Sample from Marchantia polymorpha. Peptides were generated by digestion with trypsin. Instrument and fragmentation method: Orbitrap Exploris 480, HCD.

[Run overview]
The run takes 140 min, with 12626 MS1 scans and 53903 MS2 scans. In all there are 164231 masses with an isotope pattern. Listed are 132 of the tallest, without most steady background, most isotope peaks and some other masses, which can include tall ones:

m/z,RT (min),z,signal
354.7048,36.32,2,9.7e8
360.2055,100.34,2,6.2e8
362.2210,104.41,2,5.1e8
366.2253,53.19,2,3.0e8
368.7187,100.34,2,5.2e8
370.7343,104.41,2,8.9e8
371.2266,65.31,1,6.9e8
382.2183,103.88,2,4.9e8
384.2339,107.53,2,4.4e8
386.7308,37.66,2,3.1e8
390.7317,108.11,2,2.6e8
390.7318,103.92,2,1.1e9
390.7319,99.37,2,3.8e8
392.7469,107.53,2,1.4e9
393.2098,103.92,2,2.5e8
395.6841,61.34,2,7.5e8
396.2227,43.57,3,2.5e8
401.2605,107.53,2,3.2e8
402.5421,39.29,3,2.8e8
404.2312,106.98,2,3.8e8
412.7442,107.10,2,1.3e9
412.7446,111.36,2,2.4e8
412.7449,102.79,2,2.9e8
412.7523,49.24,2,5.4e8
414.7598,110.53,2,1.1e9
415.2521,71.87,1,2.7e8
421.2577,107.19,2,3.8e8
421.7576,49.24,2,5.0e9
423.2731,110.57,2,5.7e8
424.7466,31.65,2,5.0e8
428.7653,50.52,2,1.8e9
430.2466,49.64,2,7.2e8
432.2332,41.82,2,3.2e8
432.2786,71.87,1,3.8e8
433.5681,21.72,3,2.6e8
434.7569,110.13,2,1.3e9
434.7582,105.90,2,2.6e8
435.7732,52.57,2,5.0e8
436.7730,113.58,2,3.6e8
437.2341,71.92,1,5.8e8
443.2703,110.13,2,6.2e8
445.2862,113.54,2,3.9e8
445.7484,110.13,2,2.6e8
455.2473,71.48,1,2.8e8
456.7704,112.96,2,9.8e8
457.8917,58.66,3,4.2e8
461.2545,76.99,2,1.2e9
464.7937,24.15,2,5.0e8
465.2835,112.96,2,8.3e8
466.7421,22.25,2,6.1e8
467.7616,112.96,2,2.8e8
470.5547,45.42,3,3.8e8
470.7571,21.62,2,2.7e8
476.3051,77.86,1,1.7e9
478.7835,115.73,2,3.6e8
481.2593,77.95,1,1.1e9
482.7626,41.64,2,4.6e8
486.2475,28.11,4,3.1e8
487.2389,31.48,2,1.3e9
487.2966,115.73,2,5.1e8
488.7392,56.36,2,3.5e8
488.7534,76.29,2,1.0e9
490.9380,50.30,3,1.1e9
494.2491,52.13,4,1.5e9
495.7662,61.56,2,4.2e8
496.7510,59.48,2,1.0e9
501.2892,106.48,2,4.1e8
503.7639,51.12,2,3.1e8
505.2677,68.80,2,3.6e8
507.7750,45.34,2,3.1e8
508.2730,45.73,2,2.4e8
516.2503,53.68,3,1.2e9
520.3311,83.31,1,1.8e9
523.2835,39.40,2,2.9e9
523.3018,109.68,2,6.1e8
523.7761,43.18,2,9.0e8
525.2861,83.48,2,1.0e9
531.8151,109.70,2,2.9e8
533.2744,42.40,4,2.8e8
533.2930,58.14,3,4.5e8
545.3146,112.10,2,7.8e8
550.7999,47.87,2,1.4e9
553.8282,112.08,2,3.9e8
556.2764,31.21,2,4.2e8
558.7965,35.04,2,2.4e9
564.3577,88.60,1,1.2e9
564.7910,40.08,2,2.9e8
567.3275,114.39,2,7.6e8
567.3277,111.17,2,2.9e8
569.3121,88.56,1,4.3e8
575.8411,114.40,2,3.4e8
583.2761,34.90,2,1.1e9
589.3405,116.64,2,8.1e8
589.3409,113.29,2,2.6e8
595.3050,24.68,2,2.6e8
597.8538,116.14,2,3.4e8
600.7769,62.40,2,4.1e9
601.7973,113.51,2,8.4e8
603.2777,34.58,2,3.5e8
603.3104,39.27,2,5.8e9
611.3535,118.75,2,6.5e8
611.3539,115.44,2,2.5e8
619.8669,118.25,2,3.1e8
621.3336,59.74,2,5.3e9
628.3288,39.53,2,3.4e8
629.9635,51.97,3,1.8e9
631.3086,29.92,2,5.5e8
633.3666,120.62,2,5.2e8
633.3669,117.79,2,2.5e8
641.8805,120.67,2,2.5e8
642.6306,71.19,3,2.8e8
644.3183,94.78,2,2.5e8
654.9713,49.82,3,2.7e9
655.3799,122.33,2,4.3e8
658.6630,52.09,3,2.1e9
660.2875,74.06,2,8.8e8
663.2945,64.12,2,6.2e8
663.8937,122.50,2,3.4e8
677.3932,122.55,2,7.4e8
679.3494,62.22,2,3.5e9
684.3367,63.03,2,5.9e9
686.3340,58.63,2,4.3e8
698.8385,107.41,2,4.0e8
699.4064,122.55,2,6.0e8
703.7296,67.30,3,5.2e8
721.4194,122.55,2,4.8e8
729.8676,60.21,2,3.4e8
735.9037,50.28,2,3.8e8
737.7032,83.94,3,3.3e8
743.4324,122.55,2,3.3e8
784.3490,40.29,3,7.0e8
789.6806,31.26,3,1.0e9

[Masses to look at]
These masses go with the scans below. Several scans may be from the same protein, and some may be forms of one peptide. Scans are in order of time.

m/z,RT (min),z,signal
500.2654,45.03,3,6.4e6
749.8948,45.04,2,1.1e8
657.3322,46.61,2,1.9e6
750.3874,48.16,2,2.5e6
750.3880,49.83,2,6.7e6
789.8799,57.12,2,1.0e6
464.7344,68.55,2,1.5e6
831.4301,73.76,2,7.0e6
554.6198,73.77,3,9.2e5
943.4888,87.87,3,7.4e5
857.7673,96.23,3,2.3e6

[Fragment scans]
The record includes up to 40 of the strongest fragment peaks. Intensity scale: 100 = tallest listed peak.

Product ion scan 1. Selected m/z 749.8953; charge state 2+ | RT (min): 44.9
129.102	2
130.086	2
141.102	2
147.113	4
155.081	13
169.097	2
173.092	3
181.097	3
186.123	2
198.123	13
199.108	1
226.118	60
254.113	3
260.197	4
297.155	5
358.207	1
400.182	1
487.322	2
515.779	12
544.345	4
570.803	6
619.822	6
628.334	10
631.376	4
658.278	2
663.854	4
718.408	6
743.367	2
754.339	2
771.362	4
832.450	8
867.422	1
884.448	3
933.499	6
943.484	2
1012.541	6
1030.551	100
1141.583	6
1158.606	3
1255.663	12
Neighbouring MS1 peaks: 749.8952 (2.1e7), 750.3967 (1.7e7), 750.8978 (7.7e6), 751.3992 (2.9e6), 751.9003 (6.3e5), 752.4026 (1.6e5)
Ions assigned:
m/z 147.113: y1 +K
m/z 260.197: y2 +L
m/z 487.322: y5 +GGI
m/z 544.345: y6 +G
m/z 631.376: y7 +S
m/z 718.408: y8 +S
m/z 832.450: y9 +N
m/z 933.499: y10 +T
m/z 1030.551: y11 +P
m/z 515.779: y11^2
m/z 1158.606: y12 +Q
m/z 1255.663: y13 +P
m/z 628.334: y13^2
m/z 663.854: y14^2 +A
m/z 173.092: b2 +AT
m/z 129.102: y1-H2O
m/z 130.086: y1-NH3
m/z 1012.541: y11-H2O
m/z 1141.583: y12-NH3
m/z 570.803: y12-H2O^2
m/z 619.822: y13-NH3^2
m/z 155.081: b2-H2O
m/z 226.118: b3-H2O
m/z 141.102: internal AP-CO
m/z 169.097: internal AP
m/z 181.097: internal PT-H2O
m/z 199.108: internal PT
m/z 297.155: internal APQ
m/z 400.182: internal PTNS
Potential peptides:
#1 ATAPQPTNSSGGGILK (0.99)

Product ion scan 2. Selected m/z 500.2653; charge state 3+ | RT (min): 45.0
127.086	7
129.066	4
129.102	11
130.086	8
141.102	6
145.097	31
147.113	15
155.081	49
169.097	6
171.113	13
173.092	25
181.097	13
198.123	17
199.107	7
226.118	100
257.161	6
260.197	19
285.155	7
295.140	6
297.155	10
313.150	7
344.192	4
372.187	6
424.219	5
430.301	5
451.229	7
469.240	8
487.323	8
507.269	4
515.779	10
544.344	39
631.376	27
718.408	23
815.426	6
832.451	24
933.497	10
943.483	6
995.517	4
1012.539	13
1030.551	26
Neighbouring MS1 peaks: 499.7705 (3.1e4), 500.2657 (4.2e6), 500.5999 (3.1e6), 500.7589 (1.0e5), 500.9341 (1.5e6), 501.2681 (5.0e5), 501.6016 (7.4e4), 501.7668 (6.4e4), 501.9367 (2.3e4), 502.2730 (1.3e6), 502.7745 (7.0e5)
Same neutral mass as scan 1, at another charge and at about the same time. Shared peaks include that scan's y5, y6, y7, y8, y9, y10, y11 and y11^2.
Ions assigned:
m/z 147.113: y1 +K
m/z 260.197: y2 +L
m/z 430.301: y4 +GI
m/z 487.323: y5 +G
m/z 544.344: y6 +G
m/z 631.376: y7 +S
m/z 718.408: y8 +S
m/z 832.451: y9 +N
m/z 933.497: y10 +T
m/z 1030.551: y11 +P
m/z 515.779: y11^2
m/z 173.092: b2 +AT
m/z 469.240: b5 +APQ
m/z 129.102: y1-H2O
m/z 130.086: y1-NH3
m/z 815.426: y9-NH3
m/z 1012.539: y11-H2O
m/z 507.269: y11-NH3^2
m/z 155.081: b2-H2O
m/z 226.118: b3-H2O
m/z 451.229: b5-H2O
m/z 145.097: a2
m/z 141.102: internal AP-CO
m/z 169.097: internal AP
m/z 171.113: internal GI
m/z 181.097: internal PT-H2O
m/z 199.107: internal PT
m/z 285.155: internal GGGI
m/z 295.140: internal PTN-H2O
m/z 297.155: internal APQ
m/z 313.150: internal PTN
m/z 424.219: internal PQPT
Potential peptides:
#1 ATAPQPTNSSGGGILK (0.99)

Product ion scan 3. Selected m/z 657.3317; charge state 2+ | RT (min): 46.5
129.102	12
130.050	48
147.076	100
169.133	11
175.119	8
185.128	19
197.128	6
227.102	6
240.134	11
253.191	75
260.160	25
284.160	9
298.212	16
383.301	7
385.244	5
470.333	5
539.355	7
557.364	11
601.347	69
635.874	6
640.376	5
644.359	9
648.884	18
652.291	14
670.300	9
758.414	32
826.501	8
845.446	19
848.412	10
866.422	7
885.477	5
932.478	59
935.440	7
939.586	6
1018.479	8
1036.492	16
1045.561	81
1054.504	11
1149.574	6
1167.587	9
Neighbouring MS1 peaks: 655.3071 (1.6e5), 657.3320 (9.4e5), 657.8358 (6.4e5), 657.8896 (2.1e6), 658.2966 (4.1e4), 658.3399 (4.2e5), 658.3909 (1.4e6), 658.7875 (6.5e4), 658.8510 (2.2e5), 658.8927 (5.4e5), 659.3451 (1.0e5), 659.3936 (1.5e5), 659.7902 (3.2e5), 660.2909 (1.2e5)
Ions assigned:
m/z 147.076: y1 +Q
m/z 260.160: y2 +L
m/z 644.359: y6
m/z 670.300: b6
m/z 866.422: b8 +PV
m/z 1054.504: b10 +ST
m/z 1167.587: b11 +L
m/z 130.050: y1-NH3
m/z 240.134: b2-H2O
m/z 652.291: b6-H2O
m/z 848.412: b8-H2O
m/z 935.440: b9-H2O
m/z 1036.492: b10-H2O
m/z 1149.574: b11-H2O
m/z 284.160: internal PVS
Potential peptides:
#1 EKEGPEPVSTLQ (0.90)

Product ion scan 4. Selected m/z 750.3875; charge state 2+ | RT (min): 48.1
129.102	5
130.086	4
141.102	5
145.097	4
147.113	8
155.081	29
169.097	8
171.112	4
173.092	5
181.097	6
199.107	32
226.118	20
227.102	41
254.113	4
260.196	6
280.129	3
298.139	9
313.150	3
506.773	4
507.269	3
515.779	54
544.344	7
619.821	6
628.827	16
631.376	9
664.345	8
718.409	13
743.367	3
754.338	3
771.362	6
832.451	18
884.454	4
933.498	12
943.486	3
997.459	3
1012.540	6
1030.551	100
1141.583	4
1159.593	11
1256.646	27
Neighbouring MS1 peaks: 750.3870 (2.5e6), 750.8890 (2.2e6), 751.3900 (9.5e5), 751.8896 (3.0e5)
Relative to scan 1, this peptide measures about 0.98 Da heavier. The peaks in common include that scan's y2, y6, y7, y8, y9, y10, y11 and y11^2. Moved by the same mass, divided by the ion's charge: that scan's y12 to 1159.593, y13 to 1256.646, y13^2 to 628.827, y14^2 to 664.345.
Ions assigned:
m/z 147.113: y1 +K
m/z 260.196: y2 +L
m/z 544.344: y6
m/z 631.376: y7 +S
m/z 718.409: y8 +S
m/z 832.451: y9 +N
m/z 933.498: y10 +T
m/z 1030.551: y11 +P
m/z 515.779: y11^2
m/z 1159.593: y12 +Q(+0.98)
m/z 1256.646: y13 +P
m/z 628.827: y13^2
m/z 664.345: y14^2 +A
m/z 173.092: b2 +AT
m/z 129.102: y1-H2O
m/z 130.086: y1-NH3
m/z 1012.540: y11-H2O
m/z 506.773: y11-H2O^2
m/z 507.269: y11-NH3^2
m/z 1141.583: y12-H2O
m/z 619.821: y13-H2O^2
m/z 155.081: b2-H2O
m/z 226.118: b3-H2O
m/z 145.097: a2
m/z 141.102: internal AP-CO
m/z 169.097: internal AP
m/z 171.112: internal GI
m/z 181.097: internal PT-H2O
m/z 199.107: internal PT
m/z 227.102: internal PQ(+0.98)
m/z 298.139: internal APQ(+0.98)
m/z 313.150: internal PTN
Potential peptides:
#1 ATAPQ(+0.98)PTNSSGGGILK (0.99)

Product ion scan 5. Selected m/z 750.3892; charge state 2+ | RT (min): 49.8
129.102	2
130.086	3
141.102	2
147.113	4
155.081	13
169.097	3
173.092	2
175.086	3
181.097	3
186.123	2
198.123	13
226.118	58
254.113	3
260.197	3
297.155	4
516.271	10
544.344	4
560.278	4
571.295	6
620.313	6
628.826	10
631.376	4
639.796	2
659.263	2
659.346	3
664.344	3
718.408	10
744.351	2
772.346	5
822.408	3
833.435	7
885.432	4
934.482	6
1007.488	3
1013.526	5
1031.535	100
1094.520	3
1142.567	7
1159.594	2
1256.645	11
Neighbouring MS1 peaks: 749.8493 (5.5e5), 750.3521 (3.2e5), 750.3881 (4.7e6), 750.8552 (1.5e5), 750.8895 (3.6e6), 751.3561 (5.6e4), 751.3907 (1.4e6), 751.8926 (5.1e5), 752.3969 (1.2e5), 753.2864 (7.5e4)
Same precursor as scan 4, but 2 min later. A modification may sit on another residue here, which would move the fragments between the two sites. Recurring here: that scan's y2, y6, y7, y8, y12, y13, y13^2 and y14^2.
Ions assigned:
m/z 147.113: y1 +K
m/z 260.197: y2 +L
m/z 544.344: y6
m/z 631.376: y7 +S
m/z 718.408: y8 +S
m/z 833.435: y9 +N(+0.98)
m/z 934.482: y10 +T
m/z 1031.535: y11 +P
m/z 516.271: y11^2
m/z 1159.594: y12 +Q
m/z 1256.645: y13 +P
m/z 628.826: y13^2
m/z 664.344: y14^2 +A
m/z 173.092: b2 +AT
m/z 129.102: y1-H2O
m/z 130.086: y1-NH3
m/z 1013.526: y11-H2O
m/z 1142.567: y12-NH3
m/z 571.295: y12-H2O^2
m/z 620.313: y13-NH3^2
m/z 155.081: b2-H2O
m/z 226.118: b3-H2O
m/z 141.102: internal AP-CO
m/z 169.097: internal AP
m/z 297.155: internal APQ
Potential peptides:
#1 ATAPQPTN(+0.98)SSGGGILK (0.99)

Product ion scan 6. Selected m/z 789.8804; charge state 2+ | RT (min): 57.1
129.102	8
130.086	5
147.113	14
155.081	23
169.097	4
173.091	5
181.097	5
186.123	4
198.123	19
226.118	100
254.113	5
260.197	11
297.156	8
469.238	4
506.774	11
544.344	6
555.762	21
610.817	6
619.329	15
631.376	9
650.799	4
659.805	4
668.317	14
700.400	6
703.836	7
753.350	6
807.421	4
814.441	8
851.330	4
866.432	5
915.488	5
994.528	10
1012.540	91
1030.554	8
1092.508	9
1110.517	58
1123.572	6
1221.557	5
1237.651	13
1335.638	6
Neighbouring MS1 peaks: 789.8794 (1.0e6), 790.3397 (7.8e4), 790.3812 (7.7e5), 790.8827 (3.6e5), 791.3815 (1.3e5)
Against scan 1, the neutral mass is about 79.97 Da heavier. The peaks in common include scan 1's b2, y1, y2, y6 and y7. Shifted by that mass, divided by the ion's charge: that scan's y11 to 1110.517, y11^2 to 555.762, y13 to 1335.638, y13^2 to 668.317, y14^2 to 703.836.
Ions assigned:
m/z 147.113: y1 +K
m/z 260.197: y2 +L
m/z 544.344: y6
m/z 631.376: y7 +S
m/z 1110.517: y11
m/z 555.762: y11^2
m/z 1335.638: y13 +PQ
m/z 668.317: y13^2
m/z 703.836: y14^2 +A
m/z 173.091: b2 +AT
m/z 469.238: b5 +APQ
m/z 129.102: y1-H2O
m/z 130.086: y1-NH3
m/z 700.400: y8-H3PO4
m/z 814.441: y9-H3PO4
m/z 915.488: y10-H3PO4
m/z 1012.540: y11-H3PO4
m/z 1092.508: y11-H2O
m/z 506.774: y11-H3PO4^2
m/z 1221.557: y12-NH3
m/z 1237.651: y13-H3PO4
m/z 619.329: y13-H3PO4^2
m/z 659.805: y13-NH3^2
m/z 155.081: b2-H2O
m/z 226.118: b3-H2O
m/z 169.097: internal AP
m/z 297.156: internal APQ
Potential peptides:
#1 ATAPQPTNS(+79.97)SGGGILK (0.90)

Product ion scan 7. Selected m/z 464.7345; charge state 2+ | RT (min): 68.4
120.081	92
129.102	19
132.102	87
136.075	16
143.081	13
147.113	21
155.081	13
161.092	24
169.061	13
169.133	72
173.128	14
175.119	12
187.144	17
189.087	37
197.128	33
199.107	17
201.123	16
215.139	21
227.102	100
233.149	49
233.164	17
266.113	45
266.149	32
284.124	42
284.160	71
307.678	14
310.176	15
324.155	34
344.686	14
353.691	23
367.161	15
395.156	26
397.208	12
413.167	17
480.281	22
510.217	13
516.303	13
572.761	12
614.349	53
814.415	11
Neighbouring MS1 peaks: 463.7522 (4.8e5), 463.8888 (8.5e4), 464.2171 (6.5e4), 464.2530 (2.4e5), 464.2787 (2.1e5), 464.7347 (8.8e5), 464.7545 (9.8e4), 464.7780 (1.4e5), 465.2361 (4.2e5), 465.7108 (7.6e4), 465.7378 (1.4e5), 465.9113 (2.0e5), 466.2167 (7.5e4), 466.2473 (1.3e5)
Ions assigned:
m/z 132.102: y1 +L
m/z 233.149: y2 +T
m/z 516.303: y5 +PVS
m/z 284.124: b3 +EGP
m/z 413.167: b4 +E
m/z 510.217: b5 +P
m/z 215.139: y2-H2O
m/z 169.061: b2-H2O
m/z 266.113: b3-H2O
m/z 395.156: b4-H2O
m/z 266.149: internal PVS-H2O
m/z 284.160: internal PVS
m/z 324.155: internal PEP
Potential peptides:
#1 EGPEPVSTL (0.99)

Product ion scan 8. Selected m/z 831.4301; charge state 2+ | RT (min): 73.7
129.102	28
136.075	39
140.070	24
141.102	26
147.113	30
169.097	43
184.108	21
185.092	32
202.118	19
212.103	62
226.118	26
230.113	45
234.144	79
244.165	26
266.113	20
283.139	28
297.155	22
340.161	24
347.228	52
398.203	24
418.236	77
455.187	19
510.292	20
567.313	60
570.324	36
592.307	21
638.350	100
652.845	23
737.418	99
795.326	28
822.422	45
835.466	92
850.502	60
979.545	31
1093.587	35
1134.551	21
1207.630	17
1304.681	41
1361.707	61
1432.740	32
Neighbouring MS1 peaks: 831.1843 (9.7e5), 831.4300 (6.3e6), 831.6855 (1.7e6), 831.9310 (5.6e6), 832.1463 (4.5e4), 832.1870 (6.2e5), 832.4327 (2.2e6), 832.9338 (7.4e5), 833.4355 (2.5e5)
Ions assigned:
m/z 147.113: y1 +K
m/z 234.144: y2 +S
m/z 347.228: y3 +L
m/z 510.292: y4 +Y
m/z 567.313: y5 +G
m/z 638.350: y6 +A
m/z 737.418: y7 +V
m/z 850.502: y8 +I
m/z 979.545: y9 +E
m/z 1093.587: y10 +N
m/z 1207.630: y11 +N
m/z 1304.681: y12 +P
m/z 652.845: y12^2
m/z 1361.707: y13 +G
m/z 1432.740: y14 +A
m/z 230.113: b2 +QT
m/z 129.102: y1-H2O
m/z 212.103: b2-H2O
m/z 283.139: b3-H2O
m/z 340.161: b4-H2O
m/z 795.326: b8-NH3
m/z 1134.551: b12-H2O
m/z 202.118: a2
m/z 822.422: precursor-H2O^2
m/z 226.118: internal AGP
m/z 455.187: internal PNNE
m/z 136.075: imm Y
Potential peptides:
#1 QTAGPNNEIVAGYLSK (0.99)

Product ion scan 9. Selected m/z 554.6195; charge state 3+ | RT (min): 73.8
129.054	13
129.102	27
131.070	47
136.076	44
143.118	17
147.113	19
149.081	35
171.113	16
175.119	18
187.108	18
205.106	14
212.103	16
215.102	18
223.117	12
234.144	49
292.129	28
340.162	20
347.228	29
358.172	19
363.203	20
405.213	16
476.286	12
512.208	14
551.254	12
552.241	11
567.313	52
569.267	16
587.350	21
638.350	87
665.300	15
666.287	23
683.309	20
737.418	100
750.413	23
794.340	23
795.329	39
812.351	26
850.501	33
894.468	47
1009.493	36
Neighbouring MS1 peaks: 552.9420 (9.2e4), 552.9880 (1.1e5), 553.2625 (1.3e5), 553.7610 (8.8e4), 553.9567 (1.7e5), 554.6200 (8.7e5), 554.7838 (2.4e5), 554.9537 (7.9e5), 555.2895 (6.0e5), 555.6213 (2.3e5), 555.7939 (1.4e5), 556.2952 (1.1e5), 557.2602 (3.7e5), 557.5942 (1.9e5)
The same neutral mass as scan 8, in a different charge state and at about the same time. The peaks in common include that scan's y1, y2, y3, y5, y6, y7 and y8.
Ions assigned:
m/z 147.113: y1 +K
m/z 234.144: y2 +S
m/z 347.228: y3 +L
m/z 567.313: y5 +GY
m/z 638.350: y6 +A
m/z 737.418: y7 +V
m/z 850.501: y8 +I
m/z 358.172: b4
m/z 569.267: b6 +PN
m/z 683.309: b7 +N
m/z 812.351: b8 +E
m/z 129.102: y1-H2O
m/z 212.103: b2-H2O
m/z 340.162: b4-H2O
m/z 551.254: b6-H2O
m/z 552.241: b6-NH3
m/z 665.300: b7-H2O
m/z 666.287: b7-NH3
m/z 794.340: b8-H2O
m/z 795.329: b8-NH3
m/z 143.118: internal VA-CO
m/z 171.113: internal VA
m/z 292.129: internal AGY
m/z 405.213: internal AGYL
m/z 136.076: imm Y
Potential peptides:
#1 QTAGPNNEIVAGYLSK (0.99)

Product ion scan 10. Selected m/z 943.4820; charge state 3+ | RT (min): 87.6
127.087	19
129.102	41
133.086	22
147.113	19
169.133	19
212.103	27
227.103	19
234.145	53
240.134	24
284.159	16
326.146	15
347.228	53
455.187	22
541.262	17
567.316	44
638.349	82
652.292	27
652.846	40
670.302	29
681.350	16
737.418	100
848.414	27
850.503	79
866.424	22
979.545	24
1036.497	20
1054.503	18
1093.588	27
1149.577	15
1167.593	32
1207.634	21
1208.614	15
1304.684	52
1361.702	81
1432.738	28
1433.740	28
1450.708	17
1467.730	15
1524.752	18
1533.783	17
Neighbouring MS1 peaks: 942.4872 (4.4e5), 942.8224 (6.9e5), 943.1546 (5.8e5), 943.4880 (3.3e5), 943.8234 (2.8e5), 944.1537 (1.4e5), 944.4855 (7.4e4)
Relative to scan 8, the neutral mass is about 1166.58 Da heavier. The peaks in common include that scan's y8, y9, y10, y11, y12, y12^2, y13 and y14.
Ions assigned:
m/z 147.113: y1 +K
m/z 234.145: y2 +S
m/z 347.228: y3 +L
m/z 567.316: y5 +GY
m/z 284.159: y5^2
m/z 638.349: y6 +A
m/z 737.418: y7 +V
m/z 850.503: y8 +I
m/z 979.545: y9 +E
m/z 1093.588: y10 +N
m/z 1207.634: y11 +N
m/z 1304.684: y12 +P
m/z 652.846: y12^2
m/z 1361.702: y13 +G
m/z 681.350: y13^2
m/z 1432.738: y14 +A
m/z 1533.783: y15 +T
m/z 541.262: b5
m/z 670.302: b6 +E
m/z 866.424: b8 +PV
m/z 1054.503: b10 +ST
m/z 1167.593: b11 +L
m/z 1467.730: b14 +QTA
m/z 1524.752: b15 +G
m/z 129.102: y1-H2O
m/z 240.134: b2-H2O
m/z 652.292: b6-H2O
m/z 848.414: b8-H2O
m/z 1036.497: b10-H2O
m/z 1149.577: b11-H2O
m/z 1450.708: b14-NH3
m/z 212.103: internal PN
m/z 227.103: internal PE
m/z 326.146: internal PNN
m/z 455.187: internal PNNE
m/z 1433.740: y14 M+1
Potential peptides:
#1 EKEGPEPVSTLQTAGPNNEIVAGYLSK (0.99)

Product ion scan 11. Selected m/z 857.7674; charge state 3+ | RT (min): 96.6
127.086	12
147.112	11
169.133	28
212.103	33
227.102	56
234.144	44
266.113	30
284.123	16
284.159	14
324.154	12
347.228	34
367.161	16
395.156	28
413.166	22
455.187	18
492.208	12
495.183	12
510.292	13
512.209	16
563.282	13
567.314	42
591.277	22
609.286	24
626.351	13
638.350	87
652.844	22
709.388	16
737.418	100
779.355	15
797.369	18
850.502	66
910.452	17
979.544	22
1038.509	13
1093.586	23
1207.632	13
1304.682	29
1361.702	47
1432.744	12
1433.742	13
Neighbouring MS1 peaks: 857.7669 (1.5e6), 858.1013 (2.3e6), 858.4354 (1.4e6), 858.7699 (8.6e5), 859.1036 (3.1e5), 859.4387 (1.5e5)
Against scan 10, this peptide measures about 257.14 Da lighter. Shared peaks include scan 10's y8, y9, y10, y11, y12, y12^2, y13 and y14. Shifted by that mass: scan 10's b5 to 284.123 (b3 here), b6 to 413.166 (b4 here), b8 to 609.286 (b6 here), b10 to 797.369 (b8 here), b11 to 910.452 (b9 here).
Ions assigned:
m/z 147.112: y1 +K
m/z 234.144: y2 +S
m/z 347.228: y3 +L
m/z 510.292: y4 +Y
m/z 567.314: y5 +G
m/z 284.159: y5^2
m/z 638.350: y6 +A
m/z 737.418: y7 +V
m/z 850.502: y8 +I
m/z 979.544: y9 +E
m/z 1093.586: y10 +N
m/z 1207.632: y11 +N
m/z 1304.682: y12 +P
m/z 652.844: y12^2
m/z 1361.702: y13 +G
m/z 1432.744: y14 +A
m/z 284.123: b3 +EGP
m/z 413.166: b4 +E
m/z 609.286: b6 +PV
m/z 797.369: b8 +ST
m/z 910.452: b9 +L
m/z 1038.509: b10 +Q
m/z 266.113: b3-H2O
m/z 395.156: b4-H2O
m/z 492.208: b5-H2O
m/z 591.277: b6-H2O
m/z 779.355: b8-H2O
m/z 212.103: internal PN
m/z 227.102: internal PE
m/z 324.154: internal PEP
m/z 455.187: internal PNNE
m/z 626.351: internal PVSTLQ
m/z 1433.742: y14 M+1
Potential peptides:
#1 EGPEPVSTLQTAGPNNEIVAGYLSK (0.99)

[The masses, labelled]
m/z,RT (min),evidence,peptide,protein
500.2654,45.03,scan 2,ATAPQPTNSSGGGILK,dynamin GTPase (A0A176WGT2)
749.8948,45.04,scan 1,ATAPQPTNSSGGGILK,dynamin GTPase (A0A176WGT2)
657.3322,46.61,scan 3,EKEGPEPVSTLQ,dynamin GTPase (A0A176WGT2)
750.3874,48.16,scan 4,ATAPQ(+0.98)PTNSSGGGILK,dynamin GTPase (A0A176WGT2)
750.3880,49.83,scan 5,ATAPQPTN(+0.98)SSGGGILK,dynamin GTPase (A0A176WGT2)
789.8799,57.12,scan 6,ATAPQPTNS(+79.97)SGGGILK,dynamin GTPase (A0A176WGT2)
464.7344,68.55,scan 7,EGPEPVSTL,dynamin GTPase (A0A176WGT2)
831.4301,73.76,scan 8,QTAGPNNEIVAGYLSK,dynamin GTPase (A0A176WGT2)
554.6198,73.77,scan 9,QTAGPNNEIVAGYLSK,dynamin GTPase (A0A176WGT2)
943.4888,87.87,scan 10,EKEGPEPVSTLQTAGPNNEIVAGYLSK,dynamin GTPase (A0A176WGT2)
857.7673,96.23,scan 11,EGPEPVSTLQTAGPNNEIVAGYLSK,dynamin GTPase (A0A176WGT2)

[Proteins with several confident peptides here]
- Scans 1, 2, 3, 4, 5, 6, 7, 8, 9, 10 and 11: 6 peptides of dynamin GTPase (AXG93_1838s1110, A0A176WGT2). These scans cover residues 533-548 and 558-584 of its 955 residues.